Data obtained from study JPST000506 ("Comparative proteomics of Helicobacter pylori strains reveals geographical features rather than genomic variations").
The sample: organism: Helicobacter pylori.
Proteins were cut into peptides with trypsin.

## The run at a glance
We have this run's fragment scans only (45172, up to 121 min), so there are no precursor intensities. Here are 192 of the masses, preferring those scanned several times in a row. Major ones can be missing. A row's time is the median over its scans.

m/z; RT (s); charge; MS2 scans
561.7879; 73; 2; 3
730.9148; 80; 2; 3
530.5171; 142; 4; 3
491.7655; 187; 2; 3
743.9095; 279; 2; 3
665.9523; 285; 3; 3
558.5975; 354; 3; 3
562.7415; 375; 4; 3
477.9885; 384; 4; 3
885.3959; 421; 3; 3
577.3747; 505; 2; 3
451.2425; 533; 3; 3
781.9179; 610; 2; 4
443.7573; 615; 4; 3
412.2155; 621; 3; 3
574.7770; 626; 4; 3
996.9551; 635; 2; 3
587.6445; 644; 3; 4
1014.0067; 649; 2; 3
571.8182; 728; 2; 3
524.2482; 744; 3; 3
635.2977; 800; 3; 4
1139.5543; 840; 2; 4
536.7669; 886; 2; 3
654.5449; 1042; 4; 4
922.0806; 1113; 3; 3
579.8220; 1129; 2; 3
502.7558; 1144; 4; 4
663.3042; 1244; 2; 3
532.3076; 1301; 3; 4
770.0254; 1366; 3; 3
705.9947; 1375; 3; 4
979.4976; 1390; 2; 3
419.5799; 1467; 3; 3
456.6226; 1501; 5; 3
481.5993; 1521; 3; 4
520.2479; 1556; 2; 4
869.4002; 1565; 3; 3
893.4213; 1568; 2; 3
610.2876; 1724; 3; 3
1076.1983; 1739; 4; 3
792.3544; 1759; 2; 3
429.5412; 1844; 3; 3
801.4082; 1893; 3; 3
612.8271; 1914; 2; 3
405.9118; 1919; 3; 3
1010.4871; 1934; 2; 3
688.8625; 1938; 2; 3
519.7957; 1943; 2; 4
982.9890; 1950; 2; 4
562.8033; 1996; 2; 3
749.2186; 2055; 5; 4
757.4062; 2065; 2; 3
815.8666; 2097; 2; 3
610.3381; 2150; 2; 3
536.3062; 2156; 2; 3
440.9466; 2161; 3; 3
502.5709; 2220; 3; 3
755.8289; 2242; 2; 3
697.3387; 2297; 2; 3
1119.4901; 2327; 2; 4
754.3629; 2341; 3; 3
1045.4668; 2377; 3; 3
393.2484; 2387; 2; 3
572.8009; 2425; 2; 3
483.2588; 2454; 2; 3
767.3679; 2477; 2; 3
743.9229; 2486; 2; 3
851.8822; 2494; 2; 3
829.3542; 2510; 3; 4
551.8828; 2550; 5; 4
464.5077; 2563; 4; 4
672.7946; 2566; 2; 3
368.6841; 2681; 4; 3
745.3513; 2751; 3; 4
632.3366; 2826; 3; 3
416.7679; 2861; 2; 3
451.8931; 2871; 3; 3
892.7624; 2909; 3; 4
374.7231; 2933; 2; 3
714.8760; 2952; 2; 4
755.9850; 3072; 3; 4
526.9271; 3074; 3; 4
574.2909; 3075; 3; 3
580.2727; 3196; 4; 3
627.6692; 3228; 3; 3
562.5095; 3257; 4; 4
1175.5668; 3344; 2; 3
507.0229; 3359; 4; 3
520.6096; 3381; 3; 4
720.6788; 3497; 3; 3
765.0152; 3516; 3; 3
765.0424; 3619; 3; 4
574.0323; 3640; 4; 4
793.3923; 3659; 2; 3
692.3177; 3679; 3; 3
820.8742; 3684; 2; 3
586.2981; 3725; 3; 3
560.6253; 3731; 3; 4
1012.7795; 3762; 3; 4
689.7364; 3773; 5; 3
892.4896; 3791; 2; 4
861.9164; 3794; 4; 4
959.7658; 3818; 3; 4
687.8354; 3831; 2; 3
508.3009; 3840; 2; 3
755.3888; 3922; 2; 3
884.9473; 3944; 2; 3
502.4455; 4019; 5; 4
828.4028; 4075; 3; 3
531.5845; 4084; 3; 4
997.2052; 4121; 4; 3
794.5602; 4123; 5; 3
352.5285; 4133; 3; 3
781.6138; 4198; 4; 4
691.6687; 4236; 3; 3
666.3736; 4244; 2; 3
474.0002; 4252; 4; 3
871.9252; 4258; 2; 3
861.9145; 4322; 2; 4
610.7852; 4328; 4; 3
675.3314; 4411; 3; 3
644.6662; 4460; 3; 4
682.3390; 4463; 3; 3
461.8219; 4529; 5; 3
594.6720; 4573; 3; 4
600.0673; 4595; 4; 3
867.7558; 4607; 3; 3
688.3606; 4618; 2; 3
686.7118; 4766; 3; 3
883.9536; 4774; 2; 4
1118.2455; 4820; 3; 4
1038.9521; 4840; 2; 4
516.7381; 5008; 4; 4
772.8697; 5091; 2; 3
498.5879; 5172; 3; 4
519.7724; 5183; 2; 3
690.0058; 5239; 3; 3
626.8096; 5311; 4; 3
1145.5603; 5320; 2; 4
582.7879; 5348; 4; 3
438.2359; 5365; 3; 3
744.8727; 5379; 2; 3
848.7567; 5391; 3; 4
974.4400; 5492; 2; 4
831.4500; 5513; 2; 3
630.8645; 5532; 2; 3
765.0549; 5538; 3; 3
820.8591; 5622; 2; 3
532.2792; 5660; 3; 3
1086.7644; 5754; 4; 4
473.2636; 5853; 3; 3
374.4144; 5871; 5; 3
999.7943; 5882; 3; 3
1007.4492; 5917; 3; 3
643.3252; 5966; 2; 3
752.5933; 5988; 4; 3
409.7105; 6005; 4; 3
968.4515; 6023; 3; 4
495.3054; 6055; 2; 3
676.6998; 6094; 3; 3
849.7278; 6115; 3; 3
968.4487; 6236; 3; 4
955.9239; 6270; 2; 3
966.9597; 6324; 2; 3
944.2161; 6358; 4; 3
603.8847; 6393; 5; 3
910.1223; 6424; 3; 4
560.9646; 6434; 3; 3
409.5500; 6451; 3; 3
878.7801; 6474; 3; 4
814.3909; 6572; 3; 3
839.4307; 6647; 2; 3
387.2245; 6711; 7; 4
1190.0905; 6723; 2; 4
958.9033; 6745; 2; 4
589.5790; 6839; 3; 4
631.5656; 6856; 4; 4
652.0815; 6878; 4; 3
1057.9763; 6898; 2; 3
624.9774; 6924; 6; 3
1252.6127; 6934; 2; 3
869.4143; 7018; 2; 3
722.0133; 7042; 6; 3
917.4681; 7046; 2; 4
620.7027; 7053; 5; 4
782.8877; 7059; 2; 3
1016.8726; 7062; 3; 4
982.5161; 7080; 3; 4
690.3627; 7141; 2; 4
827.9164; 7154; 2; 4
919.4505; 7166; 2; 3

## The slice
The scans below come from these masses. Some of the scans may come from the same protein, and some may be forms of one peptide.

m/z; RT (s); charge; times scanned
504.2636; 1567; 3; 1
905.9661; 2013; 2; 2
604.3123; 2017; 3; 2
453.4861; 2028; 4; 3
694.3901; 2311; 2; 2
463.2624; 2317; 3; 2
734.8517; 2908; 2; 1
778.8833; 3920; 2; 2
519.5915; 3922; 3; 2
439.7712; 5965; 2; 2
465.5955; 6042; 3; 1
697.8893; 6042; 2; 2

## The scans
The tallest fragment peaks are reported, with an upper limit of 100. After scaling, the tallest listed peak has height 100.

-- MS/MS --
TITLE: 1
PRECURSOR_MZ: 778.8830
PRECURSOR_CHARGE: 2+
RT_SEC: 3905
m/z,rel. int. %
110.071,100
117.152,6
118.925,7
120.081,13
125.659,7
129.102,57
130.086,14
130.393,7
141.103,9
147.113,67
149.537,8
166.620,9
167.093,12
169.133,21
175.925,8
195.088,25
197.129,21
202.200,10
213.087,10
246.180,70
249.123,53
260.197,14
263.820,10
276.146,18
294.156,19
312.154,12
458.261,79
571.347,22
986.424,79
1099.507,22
Identified fragments: 147.113 y1, 246.180 y2, 458.261 y4, 571.347 y5, 195.088 b2, 294.156 b3, 986.424 b9, 1099.507 b10, 129.102 y1-H2O, 130.086 y1-NH3, 276.146 b3-H2O, 167.093 a2, 213.087 internal PD, 249.123 internal FT, 312.154 internal PDV, 110.071 imm(H), 120.081 imm(F)
Peptide call: HGVEEFTADIPDVK - highly likely
From: Bifunctional DNA-directed RNA polymerase subunit beta-beta' (rpoBC, O25806)

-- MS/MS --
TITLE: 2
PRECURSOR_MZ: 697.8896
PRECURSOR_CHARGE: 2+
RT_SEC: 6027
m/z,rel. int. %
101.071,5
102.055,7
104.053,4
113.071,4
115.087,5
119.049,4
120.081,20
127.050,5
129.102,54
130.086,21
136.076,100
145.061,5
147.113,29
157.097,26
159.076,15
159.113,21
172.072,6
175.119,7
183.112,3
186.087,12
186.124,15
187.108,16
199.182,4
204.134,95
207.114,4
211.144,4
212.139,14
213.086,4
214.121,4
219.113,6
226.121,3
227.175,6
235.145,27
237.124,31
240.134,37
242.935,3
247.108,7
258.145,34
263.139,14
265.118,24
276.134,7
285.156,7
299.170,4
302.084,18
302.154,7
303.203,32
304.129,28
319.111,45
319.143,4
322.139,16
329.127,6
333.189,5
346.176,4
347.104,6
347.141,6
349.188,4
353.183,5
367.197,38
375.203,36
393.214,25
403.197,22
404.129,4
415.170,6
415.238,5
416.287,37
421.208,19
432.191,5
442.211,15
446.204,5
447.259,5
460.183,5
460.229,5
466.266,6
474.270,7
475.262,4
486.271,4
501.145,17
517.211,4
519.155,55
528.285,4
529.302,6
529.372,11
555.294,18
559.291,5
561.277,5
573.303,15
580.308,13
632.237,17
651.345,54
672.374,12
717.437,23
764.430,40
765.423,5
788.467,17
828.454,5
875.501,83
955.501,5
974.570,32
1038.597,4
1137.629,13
Identified fragments: 147.113 y1, 204.134 y2, 303.203 y3, 416.287 y4, 529.372 y5, 717.437 y7, 788.467 y8, 875.501 y9, 974.570 y10, 1137.629 y11, 157.097 b2, 258.145 b3, 421.208 b4, 130.086 y1-NH3, 186.124 y2-H2O, 187.108 y2-NH3, 240.134 b3-H2O, 403.197 b4-H2O, 129.102 a2, 393.214 a4, 159.076 internal GT, 199.182 internal IL-CO, 227.175 internal IL, 235.145 internal YV-CO, 237.124 internal TY-CO, 247.108 internal TY-H2O, 263.139 internal YV, 265.118 internal TY, 302.154 internal GMI, 304.129 internal GTY-H2O, 322.139 internal GTY, 347.141 internal SAGM, 415.238 internal GMIL, 104.053 imm(M), 136.076 imm(Y)
Peptide call: VGTYVSAGMILVGK - almost certain
From: Bifunctional DNA-directed RNA polymerase subunit beta-beta' (rpoBC, O25806)

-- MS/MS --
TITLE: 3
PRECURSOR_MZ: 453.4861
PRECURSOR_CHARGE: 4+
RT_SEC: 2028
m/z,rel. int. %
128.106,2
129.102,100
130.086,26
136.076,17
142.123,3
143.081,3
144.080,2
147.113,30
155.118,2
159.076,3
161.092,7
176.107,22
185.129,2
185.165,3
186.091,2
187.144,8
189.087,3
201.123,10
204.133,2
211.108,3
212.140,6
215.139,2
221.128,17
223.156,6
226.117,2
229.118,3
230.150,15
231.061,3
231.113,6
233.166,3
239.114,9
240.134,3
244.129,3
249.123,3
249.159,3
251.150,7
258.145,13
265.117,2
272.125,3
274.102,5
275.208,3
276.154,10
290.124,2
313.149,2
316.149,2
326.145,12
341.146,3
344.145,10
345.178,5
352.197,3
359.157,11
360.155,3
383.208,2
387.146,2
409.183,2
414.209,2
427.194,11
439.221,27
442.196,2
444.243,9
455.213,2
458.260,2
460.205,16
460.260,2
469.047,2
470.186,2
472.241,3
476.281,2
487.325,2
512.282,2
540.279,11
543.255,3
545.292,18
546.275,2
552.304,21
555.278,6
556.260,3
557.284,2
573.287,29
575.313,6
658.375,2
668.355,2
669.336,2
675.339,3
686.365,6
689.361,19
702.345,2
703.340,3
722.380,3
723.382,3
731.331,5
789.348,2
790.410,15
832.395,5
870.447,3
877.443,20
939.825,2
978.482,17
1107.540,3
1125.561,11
Identified fragments: 147.113 y1, 276.154 y2, 439.221 y3, 552.304 y4, 689.361 y5, 345.178 y5++, 790.410 y6, 877.443 y7, 978.482 y8, 1125.561 y9, 215.139 b2, 458.260 b4, 573.287 b5, 686.365 b6, 129.102 y1-H2O, 130.086 y1-NH3, 258.145 y2-H2O, 211.108 y3-H2O++, 1107.540 y9-H2O, 555.278 b5-H2O, 556.260 b5-NH3, 668.355 b6-H2O, 669.336 b6-NH3, 187.144 a2, 545.292 a5, 658.375 a6, 326.145 internal STH, 344.145 internal DDI, 352.197 internal THI, 359.157 internal KDD, 427.194 internal TSTH, 460.205 internal TKDD, 472.241 internal KDDI, 543.255 internal HIYE, 136.076 imm(Y)
Peptide call: ITKDDIFTSTHIYEK - almost certain
From: Bifunctional DNA-directed RNA polymerase subunit beta-beta' (rpoBC, O25806)

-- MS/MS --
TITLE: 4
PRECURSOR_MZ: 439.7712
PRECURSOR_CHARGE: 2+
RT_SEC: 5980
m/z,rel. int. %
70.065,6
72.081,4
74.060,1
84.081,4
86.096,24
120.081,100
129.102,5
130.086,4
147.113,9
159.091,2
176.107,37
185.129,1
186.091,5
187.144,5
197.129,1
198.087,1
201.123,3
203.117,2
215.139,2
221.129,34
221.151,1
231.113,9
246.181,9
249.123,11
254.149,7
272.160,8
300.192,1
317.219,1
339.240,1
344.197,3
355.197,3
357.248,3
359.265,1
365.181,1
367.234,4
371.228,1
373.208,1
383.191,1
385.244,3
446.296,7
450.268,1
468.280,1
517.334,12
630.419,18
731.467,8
Identified fragments: 147.113 y1, 246.181 y2, 359.265 y3, 446.296 y4, 517.334 y5, 630.419 y6, 731.467 y7, 249.123 b2, 129.102 y1-H2O, 130.086 y1-NH3, 215.139 y4-NH3++, 231.113 b2-H2O, 344.197 b3-H2O, 221.129 a2, 185.129 internal LA, 201.123 internal SL, 254.149 internal LAS-H2O, 272.160 internal LAS, 300.192 internal SLV, 371.228 internal ASLV, 373.208 internal TLAS, 385.244 internal LASL, 72.081 imm(V), 74.060 imm(T), 84.081 imm(K-NH3), 86.096 imm(L/I), 120.081 imm(F)
Peptide call: FTLASLVK - almost certain
From: Bifunctional DNA-directed RNA polymerase subunit beta-beta' (rpoBC, O25806)

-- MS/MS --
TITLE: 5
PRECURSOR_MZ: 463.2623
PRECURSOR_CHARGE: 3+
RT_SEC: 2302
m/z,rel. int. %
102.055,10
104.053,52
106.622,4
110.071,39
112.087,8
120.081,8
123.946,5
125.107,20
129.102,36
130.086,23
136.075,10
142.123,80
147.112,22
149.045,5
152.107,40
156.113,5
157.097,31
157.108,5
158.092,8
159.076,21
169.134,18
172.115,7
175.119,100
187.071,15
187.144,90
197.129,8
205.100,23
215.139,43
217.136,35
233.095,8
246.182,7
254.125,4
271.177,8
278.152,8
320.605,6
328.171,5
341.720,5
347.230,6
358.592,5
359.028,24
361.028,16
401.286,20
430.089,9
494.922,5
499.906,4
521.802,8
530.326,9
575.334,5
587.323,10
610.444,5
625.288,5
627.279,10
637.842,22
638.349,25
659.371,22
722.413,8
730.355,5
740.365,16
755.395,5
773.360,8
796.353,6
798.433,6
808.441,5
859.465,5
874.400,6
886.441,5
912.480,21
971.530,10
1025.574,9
Identified fragments: 175.119 y1, 401.286 y3, 530.326 y4, 659.371 y5, 521.802 y8++, 587.323 y9++, 637.842 y10++, 215.139 b2, 157.108 y1-H2O, 158.092 y1-NH3, 271.177 y2-NH3, 912.480 y7-NH3, 1025.574 y8-NH3, 197.129 b2-H2O, 328.171 b3-H2O, 187.144 a2, 102.055 imm(E), 104.053 imm(M), 112.087 imm(R-NH3), 638.349 y10++ isotope
Peptide call: LTMLNREELLR - about even / LTMINREELLR - about even
The sequence fits with Ile and with Leu.
From: Bifunctional DNA-directed RNA polymerase subunit beta-beta' (rpoBC, O25806)

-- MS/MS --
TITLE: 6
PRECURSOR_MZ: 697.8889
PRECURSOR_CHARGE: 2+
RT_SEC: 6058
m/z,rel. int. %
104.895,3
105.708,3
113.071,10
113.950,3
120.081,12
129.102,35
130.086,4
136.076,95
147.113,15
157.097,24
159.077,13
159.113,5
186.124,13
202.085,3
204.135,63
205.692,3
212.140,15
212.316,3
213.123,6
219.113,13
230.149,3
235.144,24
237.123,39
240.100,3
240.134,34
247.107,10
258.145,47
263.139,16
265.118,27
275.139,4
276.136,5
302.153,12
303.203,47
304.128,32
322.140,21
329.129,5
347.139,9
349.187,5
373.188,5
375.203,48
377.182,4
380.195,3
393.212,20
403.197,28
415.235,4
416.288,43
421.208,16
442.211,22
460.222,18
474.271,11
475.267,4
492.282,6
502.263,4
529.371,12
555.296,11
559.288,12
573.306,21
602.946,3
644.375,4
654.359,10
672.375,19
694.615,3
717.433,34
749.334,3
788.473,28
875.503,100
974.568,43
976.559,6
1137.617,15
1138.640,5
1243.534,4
Same precursor as scan 2. The peaks in common include scan 2's y2, y3, y4, y5, y7, y8, y9 and y10.
Identified fragments: 147.113 y1, 204.135 y2, 303.203 y3, 416.288 y4, 529.371 y5, 717.433 y7, 788.473 y8, 875.503 y9, 974.568 y10, 157.097 b2, 258.145 b3, 421.208 b4, 130.086 y1-NH3, 186.124 y2-H2O, 240.134 b3-H2O, 403.197 b4-H2O, 502.263 b5-H2O, 129.102 a2, 230.149 a3, 393.212 a4, 159.077 internal GT, 235.144 internal YV-CO, 237.123 internal TY-CO, 247.107 internal TY-H2O, 263.139 internal YV, 265.118 internal TY, 302.153 internal GMI, 304.128 internal GTY-H2O, 322.140 internal GTY, 347.139 internal SAGM, 373.188 internal AGMI, 415.235 internal GMIL, 136.076 imm(Y)
Peptide call: VGTYVSAGMILVGK - almost certain
From: Bifunctional DNA-directed RNA polymerase subunit beta-beta' (rpoBC, O25806)

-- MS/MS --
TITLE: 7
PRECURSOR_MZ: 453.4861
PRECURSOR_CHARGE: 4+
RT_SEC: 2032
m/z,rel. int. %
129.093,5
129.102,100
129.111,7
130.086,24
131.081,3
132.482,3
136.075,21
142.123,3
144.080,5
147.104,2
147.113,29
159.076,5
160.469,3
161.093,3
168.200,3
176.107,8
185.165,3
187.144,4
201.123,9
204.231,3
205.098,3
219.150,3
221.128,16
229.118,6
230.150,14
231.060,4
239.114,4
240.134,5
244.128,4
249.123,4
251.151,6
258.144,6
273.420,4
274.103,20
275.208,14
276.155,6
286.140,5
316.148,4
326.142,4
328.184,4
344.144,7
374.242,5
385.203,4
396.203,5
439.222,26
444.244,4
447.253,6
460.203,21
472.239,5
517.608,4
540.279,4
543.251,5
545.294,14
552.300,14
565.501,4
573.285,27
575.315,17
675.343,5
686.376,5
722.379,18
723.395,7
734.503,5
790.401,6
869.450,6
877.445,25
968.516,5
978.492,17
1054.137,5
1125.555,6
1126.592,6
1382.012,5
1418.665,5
The same precursor as scan 3 and at about the same time. Shared peaks include that scan's y1, y2, y3, y4, y6, y7, y8 and y9.
Identified fragments: 147.113 y1, 276.155 y2, 439.222 y3, 552.300 y4, 790.401 y6, 877.445 y7, 978.492 y8, 1125.555 y9, 573.285 b5, 686.376 b6, 129.102 y1-H2O, 130.086 y1-NH3, 258.144 y2-H2O, 187.144 a2, 545.294 a5, 344.144 internal DDI, 460.203 internal TKDD, 472.239 internal KDDI, 136.075 imm(Y)
Peptide call: ITKDDIFTSTHIYEK - almost certain
From: Bifunctional DNA-directed RNA polymerase subunit beta-beta' (rpoBC, O25806)
Likely also present: TGDIVFFGAGDKK [z=3] - 159.076 b2, 274.103 b3, 275.208 y2, 447.253 y4, 575.315 y6, 722.379 y7, 869.450 y8, 968.516 y9

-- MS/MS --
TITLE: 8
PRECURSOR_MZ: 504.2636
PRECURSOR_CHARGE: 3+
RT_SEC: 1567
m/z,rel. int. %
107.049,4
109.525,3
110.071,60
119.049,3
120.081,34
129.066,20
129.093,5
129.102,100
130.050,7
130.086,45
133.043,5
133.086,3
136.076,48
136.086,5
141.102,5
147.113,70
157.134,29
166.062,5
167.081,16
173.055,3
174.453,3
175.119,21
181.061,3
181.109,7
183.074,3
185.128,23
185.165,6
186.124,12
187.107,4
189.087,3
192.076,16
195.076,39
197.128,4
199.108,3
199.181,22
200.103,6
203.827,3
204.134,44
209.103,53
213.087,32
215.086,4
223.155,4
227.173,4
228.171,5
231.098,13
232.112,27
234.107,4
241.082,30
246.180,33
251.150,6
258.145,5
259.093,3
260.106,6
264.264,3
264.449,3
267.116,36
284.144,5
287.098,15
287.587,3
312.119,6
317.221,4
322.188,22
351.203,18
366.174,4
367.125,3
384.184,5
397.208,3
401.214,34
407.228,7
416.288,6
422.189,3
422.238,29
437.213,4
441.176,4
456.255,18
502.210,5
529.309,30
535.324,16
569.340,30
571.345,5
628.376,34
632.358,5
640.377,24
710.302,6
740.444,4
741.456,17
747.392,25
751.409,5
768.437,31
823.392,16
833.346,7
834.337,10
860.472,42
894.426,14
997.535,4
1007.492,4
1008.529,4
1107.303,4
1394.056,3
Identified fragments: 147.113 y1, 246.180 y2, 416.288 y4, 632.358 y6, 747.392 y7, 860.472 y8, 997.535 y9, 259.093 b2, 129.102 y1-H2O, 130.086 y1-NH3, 228.171 y2-H2O, 241.082 b2-H2O, 312.119 b3-H2O, 231.098 a2, 258.145 internal SGI, 322.188 internal LAH, 437.213 internal AHLD, 110.071 imm(H)
Peptide call: EEALAHLDESGIVK - almost certain
From: Bifunctional DNA-directed RNA polymerase subunit beta-beta' (rpoBC, O25806)
Likely also present: RLDALAQIVKPER [z=3] - 175.119 y1, 401.214 y3, 456.255 b4, 529.309 y4, 569.340 b5, 628.376 y5, 640.377 b6, 768.437 b7

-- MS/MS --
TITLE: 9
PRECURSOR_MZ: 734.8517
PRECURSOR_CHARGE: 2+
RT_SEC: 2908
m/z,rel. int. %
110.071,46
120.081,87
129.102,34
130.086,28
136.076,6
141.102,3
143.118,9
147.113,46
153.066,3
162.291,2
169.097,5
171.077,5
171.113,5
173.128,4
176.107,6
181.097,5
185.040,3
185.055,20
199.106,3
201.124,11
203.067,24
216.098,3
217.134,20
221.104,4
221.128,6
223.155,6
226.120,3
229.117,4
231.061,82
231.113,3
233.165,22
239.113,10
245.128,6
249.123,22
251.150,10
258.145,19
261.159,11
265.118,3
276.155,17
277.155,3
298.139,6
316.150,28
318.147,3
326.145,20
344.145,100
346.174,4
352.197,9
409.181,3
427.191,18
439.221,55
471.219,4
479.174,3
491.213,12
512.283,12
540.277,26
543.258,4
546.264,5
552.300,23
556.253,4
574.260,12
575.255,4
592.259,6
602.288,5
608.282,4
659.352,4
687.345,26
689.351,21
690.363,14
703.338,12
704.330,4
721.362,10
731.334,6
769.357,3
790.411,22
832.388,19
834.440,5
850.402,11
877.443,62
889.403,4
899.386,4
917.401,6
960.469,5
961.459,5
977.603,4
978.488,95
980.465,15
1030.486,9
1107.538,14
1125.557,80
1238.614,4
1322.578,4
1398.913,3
Against scan 3, the neutral mass is about 342.23 Da lighter. Recurring here: that scan's y1, y2, y3, y4, y6, y7, y8 and y9. Moved by the same mass: scan 3's b5 to 231.061 (b2 here), b6 to 344.145 (b3 here).
Identified fragments: 147.113 y1, 276.155 y2, 439.221 y3, 552.300 y4, 790.411 y6, 877.443 y7, 978.488 y8, 1125.557 y9, 231.061 b2, 344.145 b3, 491.213 b4, 592.259 b5, 917.401 b8, 1030.486 b9, 1322.578 b11, 129.102 y1-H2O, 130.086 y1-NH3, 258.145 y2-H2O, 960.469 y8-H2O, 961.459 y8-NH3, 1107.538 y9-H2O, 899.386 b8-H2O, 203.067 a2, 316.150 a3, 889.403 a8, 201.124 internal DI-CO, 221.104 internal TH-H2O, 221.128 internal FT-CO, 223.155 internal HI-CO, 229.117 internal DI, 231.113 internal FT-H2O, 233.165 internal IF-CO, 239.113 internal TH, 249.123 internal FT, 251.150 internal HI, 261.159 internal IF, 277.155 internal IY, 326.145 internal STH, 352.197 internal THI, 427.191 internal TSTH, 543.258 internal HIYE, 110.071 imm(H), 120.081 imm(F), 136.076 imm(Y)
Peptide call: DDIFTSTHIYEK - almost certain
From: Bifunctional DNA-directed RNA polymerase subunit beta-beta' (rpoBC, O25806)

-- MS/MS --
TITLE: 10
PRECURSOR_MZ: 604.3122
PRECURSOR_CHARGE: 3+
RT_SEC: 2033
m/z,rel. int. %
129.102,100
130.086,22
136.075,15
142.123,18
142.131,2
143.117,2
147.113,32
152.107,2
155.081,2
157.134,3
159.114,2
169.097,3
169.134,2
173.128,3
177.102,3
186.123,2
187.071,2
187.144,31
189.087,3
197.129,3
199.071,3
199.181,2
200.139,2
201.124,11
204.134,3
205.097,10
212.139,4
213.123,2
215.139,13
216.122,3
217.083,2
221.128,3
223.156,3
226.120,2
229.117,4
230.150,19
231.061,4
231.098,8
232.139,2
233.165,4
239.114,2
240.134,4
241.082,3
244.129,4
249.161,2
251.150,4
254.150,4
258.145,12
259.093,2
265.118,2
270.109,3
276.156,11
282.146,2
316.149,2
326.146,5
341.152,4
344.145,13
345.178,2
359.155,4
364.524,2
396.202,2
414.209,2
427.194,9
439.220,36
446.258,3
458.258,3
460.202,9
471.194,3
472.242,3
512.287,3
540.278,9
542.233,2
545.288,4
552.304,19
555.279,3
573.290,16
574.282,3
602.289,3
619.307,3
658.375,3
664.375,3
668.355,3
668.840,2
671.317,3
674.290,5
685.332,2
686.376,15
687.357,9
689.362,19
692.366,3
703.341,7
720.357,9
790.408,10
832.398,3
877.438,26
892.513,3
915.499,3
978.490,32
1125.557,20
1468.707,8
The same neutral mass as scan 3, in a different charge state and at about the same time. Shared peaks include scan 3's y2, y3, y4, y5, y6, y7, y8 and y9.
Identified fragments: 147.113 y1, 276.156 y2, 439.220 y3, 552.304 y4, 689.362 y5, 790.408 y6, 877.438 y7, 978.490 y8, 1125.557 y9, 1468.707 y12, 215.139 b2, 458.258 b4, 573.290 b5, 686.376 b6, 129.102 y1-H2O, 130.086 y1-NH3, 258.145 y2-H2O, 197.129 b2-H2O, 555.279 b5-H2O, 668.355 b6-H2O, 187.144 a2, 658.375 a6, 189.087 internal TS, 201.124 internal DI-CO, 212.139 internal TK-H2O, 223.156 internal HI-CO, 229.117 internal DI, 230.150 internal TK, 231.061 internal DD, 239.114 internal TH, 244.129 internal KD, 251.150 internal HI, 326.146 internal STH, 344.145 internal DDI, 345.178 internal TKD, 359.155 internal KDD, 427.194 internal TSTH, 460.202 internal TKDD, 472.242 internal KDDI, 136.075 imm(Y)
Peptide call: ITKDDIFTSTHIYEK - almost certain
From: Bifunctional DNA-directed RNA polymerase subunit beta-beta' (rpoBC, O25806)

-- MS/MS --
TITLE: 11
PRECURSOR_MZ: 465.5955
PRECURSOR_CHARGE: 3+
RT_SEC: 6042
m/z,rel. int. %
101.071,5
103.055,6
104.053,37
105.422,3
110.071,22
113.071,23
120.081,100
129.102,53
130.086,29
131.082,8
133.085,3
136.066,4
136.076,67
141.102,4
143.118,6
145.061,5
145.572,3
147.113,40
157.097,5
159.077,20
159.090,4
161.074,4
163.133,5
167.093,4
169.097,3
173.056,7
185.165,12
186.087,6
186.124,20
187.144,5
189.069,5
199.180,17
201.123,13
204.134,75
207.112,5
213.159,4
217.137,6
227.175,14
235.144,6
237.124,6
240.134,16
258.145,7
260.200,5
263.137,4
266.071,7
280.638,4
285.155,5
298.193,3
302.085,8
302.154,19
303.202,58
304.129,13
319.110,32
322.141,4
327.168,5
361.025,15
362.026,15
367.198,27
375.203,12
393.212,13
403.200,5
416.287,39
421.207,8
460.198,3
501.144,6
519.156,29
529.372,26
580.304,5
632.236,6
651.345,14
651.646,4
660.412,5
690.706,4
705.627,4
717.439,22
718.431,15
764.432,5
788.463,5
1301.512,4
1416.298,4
The same neutral mass as scan 2, at another charge and at about the same time. Shared peaks include that scan's b4, y1, y2, y3, y4, y5, y7 and y8.
Identified fragments: 147.113 y1, 204.134 y2, 303.202 y3, 416.287 y4, 529.372 y5, 660.412 y6, 717.439 y7, 788.463 y8, 157.097 b2, 258.145 b3, 421.207 b4, 130.086 y1-NH3, 186.124 y2-H2O, 240.134 b3-H2O, 403.200 b4-H2O, 129.102 a2, 393.212 a4, 131.082 internal GT-CO, 159.077 internal GT, 161.074 internal GM-CO, 185.165 internal LV-CO, 189.069 internal GM, 199.180 internal IL-CO, 213.159 internal LV, 227.175 internal IL, 235.144 internal YV-CO, 263.137 internal YV, 302.154 internal GMI, 304.129 internal GTY-H2O, 322.141 internal GTY, 104.053 imm(M), 136.076 imm(Y)
Peptide call: VGTYVSAGMILVGK - almost certain
From: Bifunctional DNA-directed RNA polymerase subunit beta-beta' (rpoBC, O25806)

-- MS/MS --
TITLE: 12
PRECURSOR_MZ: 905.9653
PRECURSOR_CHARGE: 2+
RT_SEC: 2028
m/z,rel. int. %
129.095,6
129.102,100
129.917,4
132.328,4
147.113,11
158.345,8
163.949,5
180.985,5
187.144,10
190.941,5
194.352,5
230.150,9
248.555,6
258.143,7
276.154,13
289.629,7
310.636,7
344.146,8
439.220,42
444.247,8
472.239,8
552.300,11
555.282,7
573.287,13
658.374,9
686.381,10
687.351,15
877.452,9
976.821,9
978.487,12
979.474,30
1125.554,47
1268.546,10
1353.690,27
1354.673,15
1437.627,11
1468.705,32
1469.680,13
The same neutral mass as scan 3, in a different charge state and at about the same time. The peaks in common include scan 3's b6, y1, y2, y3, y4, y7, y8 and y9.
Identified fragments: 147.113 y1, 276.154 y2, 439.220 y3, 552.300 y4, 877.452 y7, 978.487 y8, 1125.554 y9, 1353.690 y11, 1468.705 y12, 573.287 b5, 686.381 b6, 129.102 y1-H2O, 258.143 y2-H2O, 555.282 b5-H2O, 187.144 a2, 658.374 a6, 230.150 internal TK, 344.146 internal DDI, 472.239 internal KDDI
Peptide call: ITKDDIFTSTHIYEK - almost certain
From: Bifunctional DNA-directed RNA polymerase subunit beta-beta' (rpoBC, O25806)

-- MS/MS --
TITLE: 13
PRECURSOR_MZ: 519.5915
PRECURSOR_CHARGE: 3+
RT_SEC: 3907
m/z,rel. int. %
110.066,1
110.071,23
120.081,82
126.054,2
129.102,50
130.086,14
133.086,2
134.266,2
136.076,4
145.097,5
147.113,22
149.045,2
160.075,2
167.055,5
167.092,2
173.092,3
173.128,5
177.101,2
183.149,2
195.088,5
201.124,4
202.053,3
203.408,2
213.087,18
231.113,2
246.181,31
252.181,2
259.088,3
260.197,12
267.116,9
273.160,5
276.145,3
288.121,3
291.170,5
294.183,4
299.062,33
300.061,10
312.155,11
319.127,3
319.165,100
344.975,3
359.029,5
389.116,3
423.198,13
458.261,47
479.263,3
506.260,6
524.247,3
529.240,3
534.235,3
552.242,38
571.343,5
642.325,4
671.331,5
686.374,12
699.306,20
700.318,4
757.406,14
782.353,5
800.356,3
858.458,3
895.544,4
The same neutral mass as scan 1, in a different charge state and at about the same time. The peaks in common include that scan's b2, y1, y2, y4 and y5.
Identified fragments: 147.113 y1, 246.181 y2, 458.261 y4, 571.343 y5, 686.374 y6, 757.406 y7, 858.458 y8, 195.088 b2, 423.198 b4, 552.242 b5, 699.306 b6, 800.356 b7, 129.102 y1-H2O, 130.086 y1-NH3, 276.145 b3-H2O, 534.235 b5-H2O, 782.353 b7-H2O, 167.092 a2, 524.247 a5, 145.097 internal TA-CO, 173.092 internal TA, 213.087 internal PD, 288.121 internal TAD, 312.155 internal PDV, 110.071 imm(H), 120.081 imm(F)
Peptide call: HGVEEFTADIPDVK - almost certain
From: Bifunctional DNA-directed RNA polymerase subunit beta-beta' (rpoBC, O25806)

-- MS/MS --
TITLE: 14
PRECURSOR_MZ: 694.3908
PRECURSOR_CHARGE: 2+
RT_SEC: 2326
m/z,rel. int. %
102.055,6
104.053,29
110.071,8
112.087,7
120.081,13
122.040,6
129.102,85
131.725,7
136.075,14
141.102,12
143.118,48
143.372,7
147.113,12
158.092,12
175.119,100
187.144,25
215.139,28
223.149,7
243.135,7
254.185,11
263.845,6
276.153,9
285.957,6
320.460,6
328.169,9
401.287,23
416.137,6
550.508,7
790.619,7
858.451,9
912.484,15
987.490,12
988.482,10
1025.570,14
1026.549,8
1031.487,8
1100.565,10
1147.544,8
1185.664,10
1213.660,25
Identified fragments: 175.119 y1, 401.287 y3, 215.139 b2, 858.451 b7, 987.490 b8, 1100.565 b9, 1213.660 b10, 158.092 y1-NH3, 912.484 y7-NH3, 1025.570 y8-NH3, 328.169 b3-H2O, 187.144 a2, 1185.664 a10, 243.135 internal EL, 102.055 imm(E), 104.053 imm(M), 112.087 imm(R-NH3)
Peptide call: LTMLNREELLR - about even / LTMINREELLR - about even
The sequence fits with Ile and with Leu.
From: Bifunctional DNA-directed RNA polymerase subunit beta-beta' (rpoBC, O25806)

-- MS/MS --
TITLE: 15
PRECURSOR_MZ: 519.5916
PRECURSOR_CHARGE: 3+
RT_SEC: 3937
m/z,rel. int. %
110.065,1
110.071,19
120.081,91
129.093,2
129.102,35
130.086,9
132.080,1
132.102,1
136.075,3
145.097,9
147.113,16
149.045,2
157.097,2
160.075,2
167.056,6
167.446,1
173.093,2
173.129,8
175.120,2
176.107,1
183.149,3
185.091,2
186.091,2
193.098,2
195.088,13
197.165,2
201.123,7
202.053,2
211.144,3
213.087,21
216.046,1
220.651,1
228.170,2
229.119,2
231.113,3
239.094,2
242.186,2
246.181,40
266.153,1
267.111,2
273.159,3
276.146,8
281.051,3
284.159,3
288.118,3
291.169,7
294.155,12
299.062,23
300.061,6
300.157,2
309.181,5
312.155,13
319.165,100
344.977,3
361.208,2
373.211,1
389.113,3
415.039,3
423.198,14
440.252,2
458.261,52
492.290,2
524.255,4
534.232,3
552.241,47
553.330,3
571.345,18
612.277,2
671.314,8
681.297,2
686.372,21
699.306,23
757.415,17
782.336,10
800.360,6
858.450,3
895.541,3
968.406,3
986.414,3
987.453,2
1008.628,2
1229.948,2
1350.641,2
The same precursor as scan 13. The peaks in common include scan 13's b7, y1, y2, y4, y5, y6, y7 and y8.
Identified fragments: 147.113 y1, 246.181 y2, 361.208 y3, 458.261 y4, 571.345 y5, 686.372 y6, 757.415 y7, 858.450 y8, 195.088 b2, 294.155 b3, 423.198 b4, 552.241 b5, 699.306 b6, 800.360 b7, 986.414 b9, 129.102 y1-H2O, 130.086 y1-NH3, 228.170 y2-H2O, 440.252 y4-H2O, 553.330 y5-H2O, 276.146 b3-H2O, 534.232 b5-H2O, 681.297 b6-H2O, 968.406 b9-H2O, 671.314 a6, 145.097 internal TA-CO, 157.097 internal GV, 173.093 internal TA, 183.149 internal IP-CO, 185.091 internal PD-CO, 201.123 internal VE-CO, 211.144 internal IP, 213.087 internal PD, 229.119 internal VE, 288.118 internal TAD, 300.157 internal ADI, 312.155 internal PDV, 110.071 imm(H), 120.081 imm(F)
Peptide call: HGVEEFTADIPDVK - almost certain
From: Bifunctional DNA-directed RNA polymerase subunit beta-beta' (rpoBC, O25806)

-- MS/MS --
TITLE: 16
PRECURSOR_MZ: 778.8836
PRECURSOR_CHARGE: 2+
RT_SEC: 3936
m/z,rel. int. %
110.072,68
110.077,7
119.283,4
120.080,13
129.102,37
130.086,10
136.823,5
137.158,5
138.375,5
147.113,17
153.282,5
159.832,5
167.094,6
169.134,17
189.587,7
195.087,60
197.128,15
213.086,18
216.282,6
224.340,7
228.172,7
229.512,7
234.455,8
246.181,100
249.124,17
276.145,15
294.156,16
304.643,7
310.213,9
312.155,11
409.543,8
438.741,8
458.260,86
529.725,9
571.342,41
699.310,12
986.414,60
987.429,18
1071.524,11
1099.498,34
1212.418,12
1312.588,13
Same neutral mass as scan 13, at another charge and at about the same time. Recurring here: that scan's b2, b6, y1, y2, y4 and y5.
Identified fragments: 147.113 y1, 246.181 y2, 458.260 y4, 571.342 y5, 195.087 b2, 294.156 b3, 699.310 b6, 986.414 b9, 1099.498 b10, 129.102 y1-H2O, 130.086 y1-NH3, 228.172 y2-H2O, 276.145 b3-H2O, 167.094 a2, 213.086 internal PD, 249.124 internal FT, 312.155 internal PDV, 110.072 imm(H), 120.080 imm(F)
Peptide call: HGVEEFTADIPDVK - almost certain
From: Bifunctional DNA-directed RNA polymerase subunit beta-beta' (rpoBC, O25806)

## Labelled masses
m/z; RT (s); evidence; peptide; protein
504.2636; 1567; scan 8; EEALAHLDESGIVK; rpoBC
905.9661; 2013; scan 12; ITKDDIFTSTHIYEK; rpoBC
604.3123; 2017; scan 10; ITKDDIFTSTHIYEK; rpoBC
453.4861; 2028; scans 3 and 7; ITKDDIFTSTHIYEK; rpoBC
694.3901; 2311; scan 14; LTMLNREELLR (I or L uncertain); rpoBC
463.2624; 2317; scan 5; LTMLNREELLR (I or L uncertain); rpoBC
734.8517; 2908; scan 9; DDIFTSTHIYEK; rpoBC
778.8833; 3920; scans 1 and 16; HGVEEFTADIPDVK; rpoBC
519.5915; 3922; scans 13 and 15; HGVEEFTADIPDVK; rpoBC
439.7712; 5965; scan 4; FTLASLVK; rpoBC
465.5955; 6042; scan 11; VGTYVSAGMILVGK; rpoBC
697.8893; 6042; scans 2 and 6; VGTYVSAGMILVGK; rpoBC

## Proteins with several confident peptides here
- Scans 1, 2, 3, 4, 5, 6, 7, 8, 9, 10, 11, 12, 13, 14, 15 and 16: 7 peptides of Bifunctional DNA-directed RNA polymerase subunit beta-beta' (rpoBC, O25806). These scans cover residues 832-846, 855-896, 974-984 and 1022-1029 of its 2890 residues.